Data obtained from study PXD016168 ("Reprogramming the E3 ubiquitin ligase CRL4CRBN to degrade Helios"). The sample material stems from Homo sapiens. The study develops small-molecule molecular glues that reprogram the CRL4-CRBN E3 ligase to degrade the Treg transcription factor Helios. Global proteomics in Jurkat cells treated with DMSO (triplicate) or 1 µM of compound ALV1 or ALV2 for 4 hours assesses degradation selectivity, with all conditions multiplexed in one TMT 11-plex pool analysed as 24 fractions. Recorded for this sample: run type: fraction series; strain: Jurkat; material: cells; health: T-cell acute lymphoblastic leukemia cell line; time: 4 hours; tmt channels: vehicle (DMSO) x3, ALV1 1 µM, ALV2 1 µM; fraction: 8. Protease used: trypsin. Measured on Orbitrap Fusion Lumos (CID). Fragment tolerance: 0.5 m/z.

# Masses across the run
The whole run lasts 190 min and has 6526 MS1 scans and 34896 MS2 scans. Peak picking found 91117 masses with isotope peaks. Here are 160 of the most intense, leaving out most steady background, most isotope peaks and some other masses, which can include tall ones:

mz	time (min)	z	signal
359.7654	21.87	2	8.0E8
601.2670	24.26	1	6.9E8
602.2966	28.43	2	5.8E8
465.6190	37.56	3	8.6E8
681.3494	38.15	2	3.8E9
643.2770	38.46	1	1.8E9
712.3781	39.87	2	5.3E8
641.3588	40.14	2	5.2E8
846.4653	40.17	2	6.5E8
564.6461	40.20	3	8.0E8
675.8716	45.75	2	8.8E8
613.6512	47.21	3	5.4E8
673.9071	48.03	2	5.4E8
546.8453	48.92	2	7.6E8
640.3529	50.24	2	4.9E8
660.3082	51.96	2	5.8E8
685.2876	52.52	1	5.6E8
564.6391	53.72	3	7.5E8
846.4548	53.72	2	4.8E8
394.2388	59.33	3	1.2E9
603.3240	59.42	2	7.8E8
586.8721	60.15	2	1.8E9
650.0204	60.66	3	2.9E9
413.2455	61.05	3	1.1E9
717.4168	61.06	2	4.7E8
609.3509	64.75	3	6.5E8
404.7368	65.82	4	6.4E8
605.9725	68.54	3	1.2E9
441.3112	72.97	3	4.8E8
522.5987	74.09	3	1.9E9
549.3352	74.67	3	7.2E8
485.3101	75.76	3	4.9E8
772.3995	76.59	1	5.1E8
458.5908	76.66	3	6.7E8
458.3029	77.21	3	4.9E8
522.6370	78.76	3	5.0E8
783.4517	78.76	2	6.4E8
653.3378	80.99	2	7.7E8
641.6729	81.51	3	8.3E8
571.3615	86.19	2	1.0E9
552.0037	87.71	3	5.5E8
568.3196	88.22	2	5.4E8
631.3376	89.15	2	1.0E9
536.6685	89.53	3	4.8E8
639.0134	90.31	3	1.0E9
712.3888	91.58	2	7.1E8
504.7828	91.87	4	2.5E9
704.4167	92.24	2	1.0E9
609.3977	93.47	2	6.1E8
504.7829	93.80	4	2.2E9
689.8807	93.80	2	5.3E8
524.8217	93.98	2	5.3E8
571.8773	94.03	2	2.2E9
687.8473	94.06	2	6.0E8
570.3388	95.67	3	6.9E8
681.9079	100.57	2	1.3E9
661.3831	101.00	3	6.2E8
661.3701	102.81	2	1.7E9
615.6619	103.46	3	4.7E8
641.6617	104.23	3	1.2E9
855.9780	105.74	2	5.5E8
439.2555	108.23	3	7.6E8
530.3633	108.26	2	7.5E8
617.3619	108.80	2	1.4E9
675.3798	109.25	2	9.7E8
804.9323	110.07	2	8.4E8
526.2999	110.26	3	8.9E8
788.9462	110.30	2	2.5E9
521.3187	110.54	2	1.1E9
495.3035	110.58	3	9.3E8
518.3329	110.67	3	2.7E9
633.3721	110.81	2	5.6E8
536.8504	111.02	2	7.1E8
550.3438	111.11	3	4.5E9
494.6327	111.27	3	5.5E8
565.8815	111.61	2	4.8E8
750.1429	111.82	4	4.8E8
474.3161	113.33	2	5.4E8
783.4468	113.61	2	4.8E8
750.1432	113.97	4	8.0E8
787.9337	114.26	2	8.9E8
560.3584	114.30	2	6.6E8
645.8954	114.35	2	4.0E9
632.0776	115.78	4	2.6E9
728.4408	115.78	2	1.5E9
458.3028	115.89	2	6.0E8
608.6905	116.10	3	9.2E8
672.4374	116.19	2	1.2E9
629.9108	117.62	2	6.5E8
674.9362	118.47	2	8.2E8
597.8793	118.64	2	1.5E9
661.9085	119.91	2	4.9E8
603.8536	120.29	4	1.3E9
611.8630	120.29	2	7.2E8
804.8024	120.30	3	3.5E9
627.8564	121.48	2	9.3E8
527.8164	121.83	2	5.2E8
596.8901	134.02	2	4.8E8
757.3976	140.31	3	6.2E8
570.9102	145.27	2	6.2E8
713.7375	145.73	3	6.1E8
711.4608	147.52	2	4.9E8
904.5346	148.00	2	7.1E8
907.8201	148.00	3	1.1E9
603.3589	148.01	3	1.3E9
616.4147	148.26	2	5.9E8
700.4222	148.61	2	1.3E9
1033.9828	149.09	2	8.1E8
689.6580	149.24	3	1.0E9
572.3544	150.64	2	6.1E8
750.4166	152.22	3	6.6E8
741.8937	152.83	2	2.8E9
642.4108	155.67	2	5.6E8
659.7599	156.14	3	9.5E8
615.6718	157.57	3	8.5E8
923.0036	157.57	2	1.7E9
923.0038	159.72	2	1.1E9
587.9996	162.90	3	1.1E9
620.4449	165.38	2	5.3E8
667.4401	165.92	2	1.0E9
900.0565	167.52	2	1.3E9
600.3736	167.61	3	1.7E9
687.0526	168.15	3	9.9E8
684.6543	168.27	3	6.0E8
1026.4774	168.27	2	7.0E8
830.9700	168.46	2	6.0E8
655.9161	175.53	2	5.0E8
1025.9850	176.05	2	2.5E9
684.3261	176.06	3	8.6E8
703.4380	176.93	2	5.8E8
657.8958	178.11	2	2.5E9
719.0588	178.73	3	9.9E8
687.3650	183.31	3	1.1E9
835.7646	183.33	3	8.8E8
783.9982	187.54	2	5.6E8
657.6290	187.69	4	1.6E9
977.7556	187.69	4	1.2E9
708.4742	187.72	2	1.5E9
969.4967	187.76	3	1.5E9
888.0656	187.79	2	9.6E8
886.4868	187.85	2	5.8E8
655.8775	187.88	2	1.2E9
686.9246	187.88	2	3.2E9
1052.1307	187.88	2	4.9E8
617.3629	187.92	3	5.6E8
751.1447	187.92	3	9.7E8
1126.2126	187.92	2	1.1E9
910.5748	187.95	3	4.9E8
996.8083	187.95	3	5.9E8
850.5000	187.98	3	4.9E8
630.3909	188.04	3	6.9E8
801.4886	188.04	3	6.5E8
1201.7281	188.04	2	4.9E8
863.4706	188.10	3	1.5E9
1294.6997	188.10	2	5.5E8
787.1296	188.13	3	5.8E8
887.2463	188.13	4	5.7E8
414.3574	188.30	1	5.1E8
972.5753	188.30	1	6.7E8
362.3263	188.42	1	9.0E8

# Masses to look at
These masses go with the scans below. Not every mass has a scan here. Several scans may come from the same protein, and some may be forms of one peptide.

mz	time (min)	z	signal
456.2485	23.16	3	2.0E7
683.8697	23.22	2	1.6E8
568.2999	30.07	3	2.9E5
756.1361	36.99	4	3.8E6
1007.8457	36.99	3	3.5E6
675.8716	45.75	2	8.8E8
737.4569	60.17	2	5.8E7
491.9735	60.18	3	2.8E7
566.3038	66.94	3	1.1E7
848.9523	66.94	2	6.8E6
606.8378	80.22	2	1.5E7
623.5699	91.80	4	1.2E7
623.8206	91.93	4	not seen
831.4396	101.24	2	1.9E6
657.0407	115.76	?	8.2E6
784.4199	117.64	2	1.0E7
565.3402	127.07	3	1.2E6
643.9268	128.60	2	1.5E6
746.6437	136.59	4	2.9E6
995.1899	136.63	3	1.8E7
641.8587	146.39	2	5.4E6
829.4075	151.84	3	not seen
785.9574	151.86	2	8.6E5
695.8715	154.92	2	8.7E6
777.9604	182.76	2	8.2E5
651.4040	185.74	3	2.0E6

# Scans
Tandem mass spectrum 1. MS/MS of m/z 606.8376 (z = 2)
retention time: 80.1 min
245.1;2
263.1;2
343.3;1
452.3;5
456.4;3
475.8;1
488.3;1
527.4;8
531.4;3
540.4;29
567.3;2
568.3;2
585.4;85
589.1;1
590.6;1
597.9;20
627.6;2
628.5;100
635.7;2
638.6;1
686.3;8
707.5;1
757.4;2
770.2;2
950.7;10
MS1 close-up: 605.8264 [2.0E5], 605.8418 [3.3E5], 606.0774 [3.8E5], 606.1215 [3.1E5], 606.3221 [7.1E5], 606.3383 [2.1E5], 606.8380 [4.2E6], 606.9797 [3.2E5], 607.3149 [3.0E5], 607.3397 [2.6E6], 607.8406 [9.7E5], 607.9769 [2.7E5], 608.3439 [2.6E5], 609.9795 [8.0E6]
Fragment annotation: {"245.1": "y2-H2O", "343.3": "b1", "456.4": "b2", "527.4": "b3", "567.3": "y5-H2O", "585.4": "y5", "597.9": "precursor-H2O++", "628.5": "b4", "686.3": "y6", "707.5": "b5-H2O", "757.4": "y7", "950.7": "b7"}
Sequence: [TMT6plex]-ILATPPQED [confident, 99%]

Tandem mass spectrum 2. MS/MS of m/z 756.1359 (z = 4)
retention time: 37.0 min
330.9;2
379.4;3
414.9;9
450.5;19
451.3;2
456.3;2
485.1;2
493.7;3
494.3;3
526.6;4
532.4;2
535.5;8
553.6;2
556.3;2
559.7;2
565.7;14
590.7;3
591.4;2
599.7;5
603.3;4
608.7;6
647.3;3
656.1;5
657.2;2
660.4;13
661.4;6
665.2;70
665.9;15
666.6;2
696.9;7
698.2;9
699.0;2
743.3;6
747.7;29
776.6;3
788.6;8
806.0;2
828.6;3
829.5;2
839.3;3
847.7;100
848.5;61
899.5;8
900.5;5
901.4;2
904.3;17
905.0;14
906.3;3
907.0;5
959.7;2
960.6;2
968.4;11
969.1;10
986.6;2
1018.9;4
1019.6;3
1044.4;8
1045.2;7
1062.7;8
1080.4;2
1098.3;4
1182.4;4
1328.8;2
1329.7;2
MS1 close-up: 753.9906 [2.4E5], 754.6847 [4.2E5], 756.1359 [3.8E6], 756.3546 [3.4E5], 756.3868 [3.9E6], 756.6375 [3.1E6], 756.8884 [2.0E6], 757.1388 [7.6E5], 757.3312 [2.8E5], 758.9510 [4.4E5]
Fragment annotation: {"414.9": "b6++", "450.5": "b7++", "532.4": "b3", "565.7": "y16+++", "660.4": "b4", "661.4": "b4 isotope", "665.2": "b11++", "698.2": "y13++", "828.6": "b6", "829.5": "b6 isotope", "847.7": "y16++", "899.5": "b7", "900.5": "b7 isotope", "904.3": "y17++", "968.4": "y18++ or b8-H2O", "986.6": "b8", "1328.8": "b11", "1329.7": "b11 isotope"}
Sequence: [TMT6plex]-SSQQPAASTQLPTTPSSNPSGLNQHTR [probable, 90%]

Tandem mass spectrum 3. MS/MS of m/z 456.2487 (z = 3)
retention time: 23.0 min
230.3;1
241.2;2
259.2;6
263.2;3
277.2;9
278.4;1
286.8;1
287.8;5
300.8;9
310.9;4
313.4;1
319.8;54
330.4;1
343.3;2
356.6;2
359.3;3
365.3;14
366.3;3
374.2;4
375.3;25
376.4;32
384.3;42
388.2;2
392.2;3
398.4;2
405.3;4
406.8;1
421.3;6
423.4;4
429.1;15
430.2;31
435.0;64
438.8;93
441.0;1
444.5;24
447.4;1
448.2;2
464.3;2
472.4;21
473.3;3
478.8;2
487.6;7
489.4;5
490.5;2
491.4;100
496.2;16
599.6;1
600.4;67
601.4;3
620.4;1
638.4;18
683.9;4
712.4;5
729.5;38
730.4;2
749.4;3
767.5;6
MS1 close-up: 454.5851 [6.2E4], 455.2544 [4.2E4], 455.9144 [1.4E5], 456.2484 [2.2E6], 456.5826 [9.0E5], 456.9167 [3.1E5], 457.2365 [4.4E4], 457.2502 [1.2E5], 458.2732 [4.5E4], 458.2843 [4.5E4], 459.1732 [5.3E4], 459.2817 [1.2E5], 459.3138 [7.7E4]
Fragment annotation: {"300.8": "b3++", "319.8": "y3++", "365.3": "b4++", "375.3": "y4-H2O++", "376.4": "y1", "384.3": "y4++", "438.8": "b5++", "444.5": "a2", "472.4": "b2", "491.4": "y2", "600.4": "b3", "601.4": "b3 isotope", "638.4": "y3", "712.4": "b4-NH3", "729.5": "b4", "730.4": "b4 isotope", "749.4": "y4-H2O", "767.5": "y4"}
Sequence: [TMT6plex]-ELQEM[Oxidation]DK[TMT6plex] [confident, 99%]

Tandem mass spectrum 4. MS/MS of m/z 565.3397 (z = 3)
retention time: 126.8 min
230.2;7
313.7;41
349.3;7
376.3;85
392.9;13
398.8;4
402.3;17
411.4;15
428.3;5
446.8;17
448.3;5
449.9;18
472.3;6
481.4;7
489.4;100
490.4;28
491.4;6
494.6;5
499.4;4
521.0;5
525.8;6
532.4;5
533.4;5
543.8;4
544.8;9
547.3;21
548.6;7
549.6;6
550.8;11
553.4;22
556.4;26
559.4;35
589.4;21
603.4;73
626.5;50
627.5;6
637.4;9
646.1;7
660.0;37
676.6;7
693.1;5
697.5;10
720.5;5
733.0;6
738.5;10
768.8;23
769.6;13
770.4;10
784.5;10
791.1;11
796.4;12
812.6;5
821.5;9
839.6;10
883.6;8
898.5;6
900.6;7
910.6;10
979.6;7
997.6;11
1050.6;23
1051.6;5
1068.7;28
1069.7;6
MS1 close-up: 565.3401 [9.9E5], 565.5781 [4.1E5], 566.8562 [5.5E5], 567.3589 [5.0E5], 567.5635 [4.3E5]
Fragment annotation: {"313.7": "y3++", "349.3": "y4++", "376.3": "y1", "392.9": "y5++", "402.3": "y9+++", "411.4": "b5-H2O++", "428.3": "y6++", "446.8": "b6-H2O++", "489.4": "y2", "499.4": "b7++", "525.8": "b8-H2O++", "559.4": "precursor-H2O+++", "626.5": "y3", "627.5": "y3 isotope", "637.4": "b3", "660.0": "b10++", "676.6": "y10++", "697.5": "y4", "720.5": "b4-H2O", "738.5": "b4", "784.5": "y5", "821.5": "b5-H2O", "839.6": "b5", "910.6": "b6", "979.6": "b7-H2O", "997.6": "b7", "1050.6": "b8-H2O", "1051.6": "b8-H2O isotope", "1068.7": "b8", "1069.7": "b8 isotope"}
Sequence: [TMT6plex]-LFFTTASAHLK[TMT6plex] [confident, 99%]

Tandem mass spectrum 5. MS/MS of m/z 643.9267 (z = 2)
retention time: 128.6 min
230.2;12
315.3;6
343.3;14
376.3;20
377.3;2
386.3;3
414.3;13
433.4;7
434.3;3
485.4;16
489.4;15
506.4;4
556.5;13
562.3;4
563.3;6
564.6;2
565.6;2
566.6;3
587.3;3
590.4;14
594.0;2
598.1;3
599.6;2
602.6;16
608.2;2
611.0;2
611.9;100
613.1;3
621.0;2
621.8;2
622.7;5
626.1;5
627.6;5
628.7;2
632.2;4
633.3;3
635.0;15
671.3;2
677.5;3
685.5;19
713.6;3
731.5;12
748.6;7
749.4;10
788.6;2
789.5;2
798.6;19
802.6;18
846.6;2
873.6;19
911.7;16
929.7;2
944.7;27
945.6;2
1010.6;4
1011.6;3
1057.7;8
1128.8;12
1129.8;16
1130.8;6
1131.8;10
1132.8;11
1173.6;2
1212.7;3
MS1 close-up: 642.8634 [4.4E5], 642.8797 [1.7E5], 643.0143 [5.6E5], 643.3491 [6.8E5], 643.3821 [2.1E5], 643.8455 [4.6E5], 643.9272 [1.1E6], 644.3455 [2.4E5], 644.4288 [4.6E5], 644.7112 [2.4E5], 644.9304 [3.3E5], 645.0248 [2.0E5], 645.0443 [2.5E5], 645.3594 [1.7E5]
Fragment annotation: {"315.3": "a1", "343.3": "b1", "376.3": "y1", "377.3": "y1 isotope", "386.3": "a2", "414.3": "b2", "485.4": "b3", "489.4": "y2", "556.5": "b4", "602.6": "y3", "635.0": "precursor-H2O++", "685.5": "b5", "713.6": "y4-H2O", "731.5": "y4", "798.6": "b6", "802.6": "y5", "873.6": "y6", "911.7": "b7", "944.7": "y7", "945.6": "y7 isotope"}
Sequence: [TMT6plex]-LAAAELLK[TMT6plex] [confident, 99%]

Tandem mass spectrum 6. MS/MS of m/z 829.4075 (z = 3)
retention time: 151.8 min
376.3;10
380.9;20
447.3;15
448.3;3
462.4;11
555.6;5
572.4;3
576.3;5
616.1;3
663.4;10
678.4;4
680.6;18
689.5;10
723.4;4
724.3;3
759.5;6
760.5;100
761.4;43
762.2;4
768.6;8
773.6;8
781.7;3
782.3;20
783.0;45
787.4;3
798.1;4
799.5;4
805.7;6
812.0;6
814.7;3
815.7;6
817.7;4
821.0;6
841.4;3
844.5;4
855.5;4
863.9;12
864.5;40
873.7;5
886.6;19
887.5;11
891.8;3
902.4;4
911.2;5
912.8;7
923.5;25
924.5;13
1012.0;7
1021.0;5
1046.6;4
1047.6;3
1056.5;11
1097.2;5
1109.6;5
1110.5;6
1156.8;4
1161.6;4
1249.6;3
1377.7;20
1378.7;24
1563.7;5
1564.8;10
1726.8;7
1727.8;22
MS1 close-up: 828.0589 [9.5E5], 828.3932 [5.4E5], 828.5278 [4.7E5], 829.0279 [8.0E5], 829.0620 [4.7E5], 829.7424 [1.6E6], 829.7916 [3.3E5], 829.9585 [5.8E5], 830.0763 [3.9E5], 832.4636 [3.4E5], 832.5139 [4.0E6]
Fragment annotation: {"376.3": "y1", "380.9": "y5++", "447.3": "y2", "448.3": "y2 isotope", "462.4": "y6++", "576.3": "y3", "663.4": "y4", "680.6": "b10-H2O++", "689.5": "b10++", "760.5": "y5", "761.4": "y5 isotope", "773.6": "b11-H2O++", "782.3": "b11++", "787.4": "b5", "863.9": "b12++", "886.6": "b6", "887.5": "b6 isotope", "923.5": "y6", "924.5": "y6 isotope", "1046.6": "b7", "1109.6": "y7", "1161.6": "b8", "1377.7": "b10", "1563.7": "b11", "1726.8": "b12"}
Sequence: [TMT6plex]-GVWNTVC[Carbamidomethyl]DSEWYPSEAK[TMT6plex] [confident, 99%]

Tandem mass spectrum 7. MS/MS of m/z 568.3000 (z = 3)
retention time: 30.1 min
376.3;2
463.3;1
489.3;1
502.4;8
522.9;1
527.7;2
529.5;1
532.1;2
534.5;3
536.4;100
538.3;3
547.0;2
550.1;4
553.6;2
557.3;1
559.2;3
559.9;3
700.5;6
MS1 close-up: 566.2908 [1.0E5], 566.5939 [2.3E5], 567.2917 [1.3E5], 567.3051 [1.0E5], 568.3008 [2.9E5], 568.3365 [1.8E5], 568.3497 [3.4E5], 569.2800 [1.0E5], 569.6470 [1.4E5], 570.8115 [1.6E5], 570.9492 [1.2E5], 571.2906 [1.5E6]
Fragment annotation: {"376.3": "y1", "502.4": "y7++", "700.5": "b4"}
Sequence: [TMT6plex]-NQDLPPEGC[Carbamidomethyl]SK[TMT6plex] [probable, 90%]

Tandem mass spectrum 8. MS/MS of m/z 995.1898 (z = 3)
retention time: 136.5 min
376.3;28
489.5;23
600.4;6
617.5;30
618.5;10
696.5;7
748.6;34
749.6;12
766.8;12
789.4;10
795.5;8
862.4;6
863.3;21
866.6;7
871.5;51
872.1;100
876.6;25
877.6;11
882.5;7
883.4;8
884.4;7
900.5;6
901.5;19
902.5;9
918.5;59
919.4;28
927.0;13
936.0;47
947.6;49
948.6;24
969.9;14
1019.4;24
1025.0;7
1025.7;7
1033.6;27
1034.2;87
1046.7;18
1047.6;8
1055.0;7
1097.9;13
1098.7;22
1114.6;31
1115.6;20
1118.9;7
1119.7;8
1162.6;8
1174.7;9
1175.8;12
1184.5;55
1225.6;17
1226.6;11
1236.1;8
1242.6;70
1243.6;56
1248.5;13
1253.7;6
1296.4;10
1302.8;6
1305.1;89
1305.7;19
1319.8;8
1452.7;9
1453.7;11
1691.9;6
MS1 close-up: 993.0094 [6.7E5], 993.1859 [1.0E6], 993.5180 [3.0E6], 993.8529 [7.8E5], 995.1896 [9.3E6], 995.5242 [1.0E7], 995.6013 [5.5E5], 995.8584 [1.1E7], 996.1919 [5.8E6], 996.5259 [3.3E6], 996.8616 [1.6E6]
Fragment annotation: {"376.3": "y1", "489.5": "y2", "600.4": "y3-NH3", "617.5": "y3", "618.5": "y3 isotope", "748.6": "y4", "749.6": "y4 isotope", "766.8": "y11++", "789.4": "b7", "871.5": "y13++", "876.6": "y5", "877.6": "y5 isotope", "900.5": "b8-H2O", "901.5": "b8-NH3", "902.5": "b8-NH3 isotope", "918.5": "b8", "919.4": "b8 isotope", "936.0": "y14++", "947.6": "y6", "948.6": "y6 isotope", "969.9": "b17++", "1019.4": "b18++", "1033.6": "y16++", "1046.7": "y7", "1047.6": "y7 isotope", "1114.6": "b10", "1115.6": "b10 isotope", "1118.9": "b20++", "1162.6": "y18++", "1174.7": "y8", "1184.5": "b21++", "1225.6": "b11-NH3", "1226.6": "b11-NH3 isotope", "1236.1": "y19++", "1242.6": "b11", "1243.6": "b11 isotope", "1248.5": "b22++", "1302.8": "y9", "1305.1": "b23++", "1452.7": "b13"}
Sequence: NPSTNFQEPVQPLTQQQVAQMQLK[TMT6plex] [confident, 99%]

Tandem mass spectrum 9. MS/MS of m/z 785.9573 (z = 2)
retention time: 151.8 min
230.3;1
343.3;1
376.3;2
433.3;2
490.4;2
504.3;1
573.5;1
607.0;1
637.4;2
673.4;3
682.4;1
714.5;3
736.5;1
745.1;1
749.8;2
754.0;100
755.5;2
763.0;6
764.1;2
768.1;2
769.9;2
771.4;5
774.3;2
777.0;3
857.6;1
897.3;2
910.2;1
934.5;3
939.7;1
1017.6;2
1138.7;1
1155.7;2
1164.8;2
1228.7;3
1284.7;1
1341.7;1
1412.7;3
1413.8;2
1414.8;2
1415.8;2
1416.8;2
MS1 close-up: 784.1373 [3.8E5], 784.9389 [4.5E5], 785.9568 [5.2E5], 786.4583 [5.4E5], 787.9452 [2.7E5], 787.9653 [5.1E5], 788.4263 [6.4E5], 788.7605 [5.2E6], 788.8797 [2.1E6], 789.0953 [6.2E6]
Fragment annotation: {"376.3": "y1", "433.3": "y2", "504.3": "y3", "637.4": "b3", "714.5": "y5", "771.4": "y6", "777.0": "precursor-H2O++", "934.5": "y7", "1228.7": "y9"}
Sequence: [TMT6plex]-LFM[Oxidation]YGPLAGK[TMT6plex] [confident, 99%]

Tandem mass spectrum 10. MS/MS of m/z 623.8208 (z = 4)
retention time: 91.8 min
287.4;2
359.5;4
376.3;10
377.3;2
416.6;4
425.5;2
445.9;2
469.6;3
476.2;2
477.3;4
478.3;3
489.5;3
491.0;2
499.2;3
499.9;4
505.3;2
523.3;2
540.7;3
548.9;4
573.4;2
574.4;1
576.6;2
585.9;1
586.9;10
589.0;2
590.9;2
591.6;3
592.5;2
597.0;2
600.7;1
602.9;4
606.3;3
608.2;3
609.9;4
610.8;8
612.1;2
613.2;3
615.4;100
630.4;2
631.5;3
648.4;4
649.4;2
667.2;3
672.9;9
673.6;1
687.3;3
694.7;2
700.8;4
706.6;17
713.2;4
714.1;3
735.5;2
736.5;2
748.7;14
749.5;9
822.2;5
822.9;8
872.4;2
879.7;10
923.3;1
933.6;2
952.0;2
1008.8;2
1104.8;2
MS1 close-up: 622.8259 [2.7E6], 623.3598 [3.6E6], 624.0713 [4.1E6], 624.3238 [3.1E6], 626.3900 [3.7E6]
Fragment annotation: {"376.3": "y1", "377.3": "y1 isotope", "477.3": "y2", "615.4": "b14+++", "630.4": "y4-H2O", "631.5": "y4-NH3", "648.4": "y4", "649.4": "y4 isotope", "748.7": "b11++", "822.2": "b12++"}
Sequence: [TMT6plex]-GEHHSNIFC[Carbamidomethyl]LAFNSGNTK[TMT6plex] as its M+1 isotope [confident, 98%]

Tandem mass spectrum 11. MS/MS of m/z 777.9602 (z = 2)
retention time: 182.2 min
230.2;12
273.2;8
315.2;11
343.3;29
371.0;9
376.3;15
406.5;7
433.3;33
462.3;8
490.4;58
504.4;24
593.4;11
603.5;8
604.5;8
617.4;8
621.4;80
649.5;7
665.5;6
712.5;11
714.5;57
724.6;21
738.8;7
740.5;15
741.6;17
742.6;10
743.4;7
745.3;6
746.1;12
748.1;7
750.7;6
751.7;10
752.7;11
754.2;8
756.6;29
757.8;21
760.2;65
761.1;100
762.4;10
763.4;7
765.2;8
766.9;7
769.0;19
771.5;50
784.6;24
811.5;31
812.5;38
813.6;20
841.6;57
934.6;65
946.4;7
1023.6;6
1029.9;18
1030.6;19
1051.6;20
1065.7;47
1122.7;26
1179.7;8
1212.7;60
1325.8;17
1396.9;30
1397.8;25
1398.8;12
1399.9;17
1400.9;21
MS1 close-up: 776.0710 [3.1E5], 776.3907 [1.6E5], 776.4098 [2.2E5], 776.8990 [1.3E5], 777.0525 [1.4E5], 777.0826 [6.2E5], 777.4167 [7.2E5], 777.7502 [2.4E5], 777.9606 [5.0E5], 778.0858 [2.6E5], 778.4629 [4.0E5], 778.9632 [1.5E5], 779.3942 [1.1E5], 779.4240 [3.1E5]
Compared with scan 9, this peptide measures about 15.99 Da lighter. Recurring here: scan 9's y1, y2, y3, y5, y6 and y7. Shifted by that mass: scan 9's b3 to 621.4, y9 to 1212.7.
Fragment annotation: {"315.2": "a1", "343.3": "b1", "376.3": "y1", "433.3": "y2", "462.3": "a2", "490.4": "b2", "504.4": "y3", "593.4": "a3", "603.5": "b3-H2O", "617.4": "y4", "621.4": "b3", "714.5": "y5", "769.0": "precursor-H2O++", "771.5": "y6", "784.6": "b4", "841.6": "b5", "934.6": "y7", "1023.6": "a7", "1051.6": "b7", "1065.7": "y8", "1122.7": "b8", "1179.7": "b9", "1212.7": "y9"}
Sequence: [TMT6plex]-LFMYGPLAGK[TMT6plex] [confident, 99%]

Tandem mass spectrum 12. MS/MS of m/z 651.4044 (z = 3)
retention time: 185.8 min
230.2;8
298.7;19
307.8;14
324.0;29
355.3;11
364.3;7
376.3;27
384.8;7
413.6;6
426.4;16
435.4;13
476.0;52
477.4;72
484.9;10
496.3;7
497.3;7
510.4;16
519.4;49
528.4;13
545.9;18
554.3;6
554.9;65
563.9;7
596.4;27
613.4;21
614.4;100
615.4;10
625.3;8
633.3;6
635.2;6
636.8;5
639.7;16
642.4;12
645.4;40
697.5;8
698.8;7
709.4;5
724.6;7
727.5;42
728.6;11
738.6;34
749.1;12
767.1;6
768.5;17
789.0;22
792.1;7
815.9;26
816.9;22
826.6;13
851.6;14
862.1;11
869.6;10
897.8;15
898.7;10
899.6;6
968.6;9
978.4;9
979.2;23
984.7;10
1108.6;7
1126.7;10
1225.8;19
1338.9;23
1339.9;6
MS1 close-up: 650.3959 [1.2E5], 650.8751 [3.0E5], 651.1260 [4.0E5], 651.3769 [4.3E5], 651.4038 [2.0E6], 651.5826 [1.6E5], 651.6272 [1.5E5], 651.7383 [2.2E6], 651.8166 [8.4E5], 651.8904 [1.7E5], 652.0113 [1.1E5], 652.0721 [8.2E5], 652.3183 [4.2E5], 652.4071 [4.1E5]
Fragment annotation: {"307.8": "y3++", "364.3": "y4++", "376.3": "y1", "384.8": "b6++", "426.4": "b7-H2O++", "435.4": "b7++", "476.0": "b8-H2O++", "477.4": "y2", "484.9": "b8++", "497.3": "b3", "519.4": "b9-H2O++", "528.4": "b9++", "554.9": "b10-H2O++", "563.9": "b10++", "596.4": "y3-H2O", "613.4": "b11++", "614.4": "y3", "615.4": "y3 isotope", "645.4": "precursor-H2O+++", "697.5": "b5", "709.4": "y4-H2O", "727.5": "y4", "738.6": "b13++", "768.5": "b6", "789.0": "b14++", "826.6": "y5", "851.6": "b7-H2O", "869.6": "b7", "897.8": "y6", "898.7": "y6 isotope", "968.6": "b8", "984.7": "y7", "1108.6": "b10-H2O", "1126.7": "b10", "1225.8": "b11", "1338.9": "b12", "1339.9": "b12 isotope"}
Sequence: [TMT6plex]-PGISLATVSAVLHTK[TMT6plex] [confident, 99%]

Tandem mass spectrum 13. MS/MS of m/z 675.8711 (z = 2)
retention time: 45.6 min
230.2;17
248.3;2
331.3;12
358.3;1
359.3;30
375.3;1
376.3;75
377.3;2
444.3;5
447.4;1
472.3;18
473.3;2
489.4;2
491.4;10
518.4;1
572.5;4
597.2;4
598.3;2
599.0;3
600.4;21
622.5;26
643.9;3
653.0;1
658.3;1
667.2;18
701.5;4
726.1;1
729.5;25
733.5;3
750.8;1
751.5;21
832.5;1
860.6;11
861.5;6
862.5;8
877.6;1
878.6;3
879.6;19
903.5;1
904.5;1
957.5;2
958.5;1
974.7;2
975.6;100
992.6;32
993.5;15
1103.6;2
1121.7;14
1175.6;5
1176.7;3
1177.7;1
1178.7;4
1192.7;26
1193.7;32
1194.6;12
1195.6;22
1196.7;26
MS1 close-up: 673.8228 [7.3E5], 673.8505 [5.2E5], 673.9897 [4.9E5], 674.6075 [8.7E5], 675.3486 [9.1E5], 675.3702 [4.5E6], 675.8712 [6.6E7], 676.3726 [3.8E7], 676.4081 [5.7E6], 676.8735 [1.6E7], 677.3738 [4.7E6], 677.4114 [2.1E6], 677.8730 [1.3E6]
Compared with scan 3, the neutral mass is about 16.00 Da lighter. Recurring here: scan 3's b2, b3, b4, y1 and y2. Shifted by that mass: scan 3's y3 to 622.5, y4 to 751.5.
Fragment annotation: {"331.3": "a1", "359.3": "b1", "376.3": "y1", "377.3": "y1 isotope", "444.3": "a2", "472.3": "b2", "491.4": "y2", "572.5": "a3", "600.4": "b3", "622.5": "y3", "667.2": "precursor-H2O++", "701.5": "a4", "729.5": "b4", "733.5": "y4-H2O", "751.5": "y4", "860.6": "b5", "862.5": "y5-NH3", "879.6": "y5", "957.5": "b6-H2O", "975.6": "b6", "992.6": "y6", "993.5": "y6 isotope"}
Sequence: [TMT6plex]-ELQEMDK[TMT6plex] [confident, 99%]

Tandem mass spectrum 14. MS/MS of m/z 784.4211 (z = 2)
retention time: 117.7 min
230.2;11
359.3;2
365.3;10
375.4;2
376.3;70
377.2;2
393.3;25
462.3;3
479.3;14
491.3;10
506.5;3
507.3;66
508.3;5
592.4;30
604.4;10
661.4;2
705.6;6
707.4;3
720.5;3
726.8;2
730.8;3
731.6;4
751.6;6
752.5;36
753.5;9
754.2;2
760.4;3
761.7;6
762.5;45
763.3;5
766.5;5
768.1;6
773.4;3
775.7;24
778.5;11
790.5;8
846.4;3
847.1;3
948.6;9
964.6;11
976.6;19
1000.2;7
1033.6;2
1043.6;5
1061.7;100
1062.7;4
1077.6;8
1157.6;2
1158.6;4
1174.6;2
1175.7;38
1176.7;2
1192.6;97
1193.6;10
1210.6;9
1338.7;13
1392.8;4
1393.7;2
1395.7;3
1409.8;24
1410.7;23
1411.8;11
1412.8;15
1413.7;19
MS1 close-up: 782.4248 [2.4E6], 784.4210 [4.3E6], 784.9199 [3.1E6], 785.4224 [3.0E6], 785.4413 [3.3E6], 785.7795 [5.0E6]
Fragment annotation: {"359.3": "y1-NH3", "365.3": "a1", "376.3": "y1", "377.2": "y1 isotope", "393.3": "b1", "479.3": "a2", "491.3": "y2", "507.3": "b2", "508.3": "b2 isotope", "592.4": "y3", "604.4": "b3", "760.4": "y4-H2O", "762.5": "a4", "773.4": "b4-NH3", "775.7": "precursor-H2O++", "778.5": "y4", "790.5": "b4", "948.6": "a5", "964.6": "y5", "976.6": "b5", "1043.6": "y6-H2O", "1061.7": "y6", "1062.7": "y6 isotope", "1077.6": "b6", "1157.6": "y7-H2O", "1158.6": "y7-NH3", "1174.6": "b7-H2O", "1175.7": "y7", "1176.7": "y7 isotope", "1192.6": "b7", "1193.6": "b7 isotope"}
Sequence: [TMT6plex]-YNPWWTDK[TMT6plex] [confident, 99%]

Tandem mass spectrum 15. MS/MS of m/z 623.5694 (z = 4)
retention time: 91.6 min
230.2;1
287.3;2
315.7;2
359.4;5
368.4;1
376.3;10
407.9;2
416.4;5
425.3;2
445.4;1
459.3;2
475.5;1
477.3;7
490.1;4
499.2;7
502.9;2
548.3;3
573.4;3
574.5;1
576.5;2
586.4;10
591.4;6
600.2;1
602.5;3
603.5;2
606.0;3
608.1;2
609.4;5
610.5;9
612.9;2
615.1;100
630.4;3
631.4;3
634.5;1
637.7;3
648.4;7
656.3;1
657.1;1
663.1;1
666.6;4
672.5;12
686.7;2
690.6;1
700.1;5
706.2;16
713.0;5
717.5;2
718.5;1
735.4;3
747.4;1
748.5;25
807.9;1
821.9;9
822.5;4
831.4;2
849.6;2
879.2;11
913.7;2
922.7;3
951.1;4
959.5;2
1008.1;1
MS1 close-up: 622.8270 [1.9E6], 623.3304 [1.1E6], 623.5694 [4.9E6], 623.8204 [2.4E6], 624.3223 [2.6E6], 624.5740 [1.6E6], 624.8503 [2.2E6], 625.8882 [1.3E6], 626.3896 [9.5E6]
Fragment annotation: {"287.3": "b1", "376.3": "y1", "416.4": "b2", "425.3": "y6++", "477.3": "y2", "502.9": "b7++", "573.4": "y3-H2O", "574.5": "y3-H2O isotope", "576.5": "b8++", "586.4": "b13+++", "591.4": "y3", "615.1": "b14+++", "630.4": "y4-H2O", "648.4": "y4", "672.5": "b16+++ or b4-H2O", "706.2": "b17+++", "713.0": "b10++", "717.5": "y5-H2O", "735.4": "y5", "748.5": "b11++", "821.9": "b12++", "849.6": "y6", "879.2": "b13++", "922.7": "b14++", "951.1": "b15++"}
Sequence: [TMT6plex]-GEHHSNIFC[Carbamidomethyl]LAFNSGNTK[TMT6plex] [confident, 99%]

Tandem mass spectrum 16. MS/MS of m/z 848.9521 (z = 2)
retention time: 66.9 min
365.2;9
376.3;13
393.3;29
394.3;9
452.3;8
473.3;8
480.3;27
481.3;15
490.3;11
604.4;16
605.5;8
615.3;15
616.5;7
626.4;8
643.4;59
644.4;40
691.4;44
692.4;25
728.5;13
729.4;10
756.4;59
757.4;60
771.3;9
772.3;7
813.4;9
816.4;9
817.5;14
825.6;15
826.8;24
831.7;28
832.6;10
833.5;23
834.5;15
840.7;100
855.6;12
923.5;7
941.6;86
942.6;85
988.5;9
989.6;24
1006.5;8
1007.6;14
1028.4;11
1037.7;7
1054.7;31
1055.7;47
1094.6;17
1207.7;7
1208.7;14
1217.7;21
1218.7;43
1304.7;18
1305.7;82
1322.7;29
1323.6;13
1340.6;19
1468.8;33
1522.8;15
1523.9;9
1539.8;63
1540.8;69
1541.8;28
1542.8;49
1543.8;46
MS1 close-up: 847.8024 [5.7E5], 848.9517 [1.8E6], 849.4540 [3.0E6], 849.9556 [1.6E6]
Fragment annotation: {"365.2": "a1", "376.3": "y1", "393.3": "b1", "394.3": "b1 isotope", "452.3": "a2", "473.3": "y2-NH3", "480.3": "b2", "490.3": "y2", "604.4": "y3", "605.5": "y3 isotope", "615.3": "a3", "626.4": "b3-NH3", "643.4": "b3", "691.4": "y4", "692.4": "y4 isotope", "728.5": "a4", "756.4": "b4", "923.5": "y6-H2O", "941.6": "y6", "988.5": "b6-H2O", "1006.5": "b6", "1037.7": "y7-NH3", "1054.7": "y7", "1207.7": "b8", "1217.7": "y8", "1304.7": "y9"}
Sequence: [TMT6plex]-YSYISYSNNK[TMT6plex] [confident, 99%]

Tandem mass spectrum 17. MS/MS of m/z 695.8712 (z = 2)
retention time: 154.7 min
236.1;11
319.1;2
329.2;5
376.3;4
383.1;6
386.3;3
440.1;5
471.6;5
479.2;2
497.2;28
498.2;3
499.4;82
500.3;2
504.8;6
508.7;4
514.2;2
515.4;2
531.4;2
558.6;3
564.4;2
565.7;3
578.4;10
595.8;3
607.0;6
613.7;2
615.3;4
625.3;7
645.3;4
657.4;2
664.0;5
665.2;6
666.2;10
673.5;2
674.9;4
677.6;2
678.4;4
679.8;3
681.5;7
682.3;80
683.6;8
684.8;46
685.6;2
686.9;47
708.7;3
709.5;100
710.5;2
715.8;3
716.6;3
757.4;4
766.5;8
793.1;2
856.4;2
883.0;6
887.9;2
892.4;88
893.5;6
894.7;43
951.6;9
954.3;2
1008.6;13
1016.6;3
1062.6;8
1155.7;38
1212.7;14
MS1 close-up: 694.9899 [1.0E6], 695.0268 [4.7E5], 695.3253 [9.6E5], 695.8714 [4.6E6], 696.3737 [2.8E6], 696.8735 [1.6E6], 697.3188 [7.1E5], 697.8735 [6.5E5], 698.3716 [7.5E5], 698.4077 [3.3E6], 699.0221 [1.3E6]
Fragment annotation: {"236.1": "y2", "329.2": "b1", "383.1": "y3", "386.3": "b2", "440.1": "y4", "479.2": "y5-H2O", "497.2": "y5", "498.2": "y5 isotope", "499.4": "b3", "500.3": "b3 isotope", "578.4": "b4-H2O", "625.3": "y6", "665.2": "y7-NH3", "681.5": "a5", "682.3": "y7", "686.9": "precursor-H2O++", "709.5": "b5", "710.5": "b5 isotope", "766.5": "b6", "892.4": "y9", "893.5": "y9 isotope", "894.7": "b7", "951.6": "b8", "1008.6": "b9", "1062.6": "y11", "1155.7": "b10", "1212.7": "b11"}
Sequence: [TMT6plex]-VGLPIGQGGFGC[Carbamidomethyl] [confident, 99%]

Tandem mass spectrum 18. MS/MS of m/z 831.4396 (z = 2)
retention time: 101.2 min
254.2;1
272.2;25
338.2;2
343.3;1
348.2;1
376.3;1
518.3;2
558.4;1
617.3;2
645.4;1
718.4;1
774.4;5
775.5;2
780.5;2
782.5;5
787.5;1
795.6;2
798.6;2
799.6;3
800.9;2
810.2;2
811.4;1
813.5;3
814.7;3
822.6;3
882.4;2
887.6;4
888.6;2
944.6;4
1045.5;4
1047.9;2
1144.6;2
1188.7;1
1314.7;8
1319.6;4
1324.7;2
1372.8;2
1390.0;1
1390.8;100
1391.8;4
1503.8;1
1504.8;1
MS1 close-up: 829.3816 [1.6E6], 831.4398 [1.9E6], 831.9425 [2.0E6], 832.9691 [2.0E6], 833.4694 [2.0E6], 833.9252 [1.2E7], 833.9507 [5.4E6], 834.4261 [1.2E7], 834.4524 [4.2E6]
Fragment annotation: {"254.2": "y2-H2O", "272.2": "y2", "343.3": "b1", "558.4": "b4", "645.4": "b5", "718.4": "y6", "774.4": "b6", "822.6": "precursor-H2O++", "887.6": "b7", "944.6": "b8", "1188.7": "b10", "1319.6": "y13", "1372.8": "b12-H2O", "1390.8": "b12", "1391.8": "b12 isotope"}
Sequence: [TMT6plex]-ISGASELGPFSDPR [confident, 99%]

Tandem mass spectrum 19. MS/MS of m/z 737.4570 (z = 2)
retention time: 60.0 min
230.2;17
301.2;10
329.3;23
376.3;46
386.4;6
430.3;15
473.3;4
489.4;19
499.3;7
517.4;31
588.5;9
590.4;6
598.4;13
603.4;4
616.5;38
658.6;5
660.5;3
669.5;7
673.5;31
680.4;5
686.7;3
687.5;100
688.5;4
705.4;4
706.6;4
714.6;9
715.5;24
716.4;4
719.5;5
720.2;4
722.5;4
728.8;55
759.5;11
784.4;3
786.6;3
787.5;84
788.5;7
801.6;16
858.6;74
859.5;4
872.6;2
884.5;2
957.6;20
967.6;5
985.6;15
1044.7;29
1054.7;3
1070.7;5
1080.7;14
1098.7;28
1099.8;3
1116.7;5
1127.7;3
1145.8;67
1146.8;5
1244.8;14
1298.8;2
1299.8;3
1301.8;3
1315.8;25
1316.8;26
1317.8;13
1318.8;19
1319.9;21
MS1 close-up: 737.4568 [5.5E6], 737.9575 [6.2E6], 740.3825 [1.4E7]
Fragment annotation: {"301.2": "a1", "329.3": "b1", "376.3": "y1", "430.3": "b2", "489.4": "y2 or a3", "499.3": "b3-H2O", "517.4": "b3", "588.5": "a4", "590.4": "y3", "598.4": "b4-H2O", "616.5": "b4", "669.5": "y4-H2O", "673.5": "b5", "687.5": "y4", "688.5": "y4 isotope", "728.8": "precursor-H2O++", "759.5": "a6", "787.5": "b6", "788.5": "b6 isotope", "801.6": "y5", "858.6": "y6", "859.5": "y6 isotope", "884.5": "b7", "957.6": "y7", "967.6": "b8-H2O", "985.6": "b8", "1044.7": "y8", "1070.7": "a9", "1080.7": "b9-H2O", "1098.7": "b9", "1099.8": "b9 isotope", "1127.7": "y9-H2O", "1145.8": "y9", "1146.8": "y9 isotope"}
Sequence: [TMT6plex]-VTSVGNPTIK[TMT6plex] [confident, 99%]

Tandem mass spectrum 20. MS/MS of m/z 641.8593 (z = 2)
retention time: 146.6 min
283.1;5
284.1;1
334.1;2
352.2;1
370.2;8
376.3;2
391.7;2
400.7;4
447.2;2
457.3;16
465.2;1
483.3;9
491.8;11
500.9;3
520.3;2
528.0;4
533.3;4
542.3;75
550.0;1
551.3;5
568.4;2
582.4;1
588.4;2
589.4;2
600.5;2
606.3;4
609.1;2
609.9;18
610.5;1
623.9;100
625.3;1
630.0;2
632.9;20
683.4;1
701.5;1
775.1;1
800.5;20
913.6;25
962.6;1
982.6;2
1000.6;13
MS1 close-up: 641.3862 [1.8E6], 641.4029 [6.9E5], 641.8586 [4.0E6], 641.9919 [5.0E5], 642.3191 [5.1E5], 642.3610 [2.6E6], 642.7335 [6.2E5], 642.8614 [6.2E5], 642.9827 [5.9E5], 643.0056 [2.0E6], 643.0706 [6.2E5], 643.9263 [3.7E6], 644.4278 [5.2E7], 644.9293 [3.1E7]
Fragment annotation: {"283.1": "y2", "370.2": "y3", "483.3": "y4", "632.9": "precursor-H2O++", "701.5": "b4", "800.5": "b5", "913.6": "b6", "982.6": "b7-H2O", "1000.6": "b7"}
Sequence: [TMT6plex]-ELQTVLSTY [confident, 99%]

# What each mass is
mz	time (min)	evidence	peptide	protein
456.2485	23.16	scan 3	[TMT6plex]-ELQEM[Oxidation]DK[TMT6plex]	ARHGDIB
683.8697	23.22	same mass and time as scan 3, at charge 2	[TMT6plex]-ELQEM[Oxidation]DK[TMT6plex]	ARHGDIB
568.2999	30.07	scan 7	[TMT6plex]-NQDLPPEGC[Carbamidomethyl]SK[TMT6plex]	DCAF5
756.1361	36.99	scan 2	[TMT6plex]-SSQQPAASTQLPTTPSSNPSGLNQHTR	NGLY1
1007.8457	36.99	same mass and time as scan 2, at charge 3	[TMT6plex]-SSQQPAASTQLPTTPSSNPSGLNQHTR	NGLY1
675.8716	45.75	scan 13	[TMT6plex]-ELQEMDK[TMT6plex]	ARHGDIB
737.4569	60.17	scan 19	[TMT6plex]-VTSVGNPTIK[TMT6plex]	ARHGEF7
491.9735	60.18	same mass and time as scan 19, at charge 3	[TMT6plex]-VTSVGNPTIK[TMT6plex]	ARHGEF7
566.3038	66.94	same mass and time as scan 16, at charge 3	[TMT6plex]-YSYISYSNNK[TMT6plex]	DCAF5
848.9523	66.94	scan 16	[TMT6plex]-YSYISYSNNK[TMT6plex]	DCAF5
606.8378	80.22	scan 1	[TMT6plex]-ILATPPQED	TKT
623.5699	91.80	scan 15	[TMT6plex]-GEHHSNIFC[Carbamidomethyl]LAFNSGNTK[TMT6plex]	DCAF5
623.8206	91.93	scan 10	[TMT6plex]-GEHHSNIFC[Carbamidomethyl]LAFNSGNTK[TMT6plex] as its M+1 isotope	DCAF5
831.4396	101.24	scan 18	[TMT6plex]-ISGASELGPFSDPR	RUNX2
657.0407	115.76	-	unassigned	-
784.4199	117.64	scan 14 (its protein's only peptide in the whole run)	[TMT6plex]-YNPWWTDK[TMT6plex]	SHQ1 (rests on one peptide)
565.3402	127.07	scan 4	[TMT6plex]-LFFTTASAHLK[TMT6plex]	DMXL1
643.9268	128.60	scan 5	[TMT6plex]-LAAAELLK[TMT6plex]	TKT
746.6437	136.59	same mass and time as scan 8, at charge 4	NPSTNFQEPVQPLTQQQVAQMQLK[TMT6plex]	SRM
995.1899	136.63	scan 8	NPSTNFQEPVQPLTQQQVAQMQLK[TMT6plex]	SRM
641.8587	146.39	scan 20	[TMT6plex]-ELQTVLSTY	ARHGEF7
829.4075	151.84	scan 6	[TMT6plex]-GVWNTVC[Carbamidomethyl]DSEWYPSEAK[TMT6plex]	CD6
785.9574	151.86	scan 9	[TMT6plex]-LFM[Oxidation]YGPLAGK[TMT6plex]	DMXL1
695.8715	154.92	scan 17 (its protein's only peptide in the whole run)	[TMT6plex]-VGLPIGQGGFGC[Carbamidomethyl]	VRK1 (rests on one peptide)
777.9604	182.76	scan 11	[TMT6plex]-LFMYGPLAGK[TMT6plex]	DMXL1
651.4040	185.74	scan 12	[TMT6plex]-PGISLATVSAVLHTK[TMT6plex]	INTS9

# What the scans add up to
- Scans 1 and 5: 2 peptides of Transketolase (TKT, P29401). These scans cover residues 284-292 and 516-523 of its 623 residues.
- Scans 4, 9 and 11: 2 peptides of DmX-like protein 1 (DMXL1, Q9Y485). These scans cover residues 1162-1171 and 1857-1867 of its 3027 residues.
- Scans 7, 10, 15 and 16: 3 peptides of DDB1- and CUL4-associated factor 5 (DCAF5, Q96JK2). These scans cover residues 98-115, 669-678 and 720-730 of its 942 residues.
- Scans 19 and 20: 2 peptides of Rho guanine nucleotide exchange factor 7 (ARHGEF7, Q14155). These scans cover residues 289-297 and 579-588 of its 803 residues.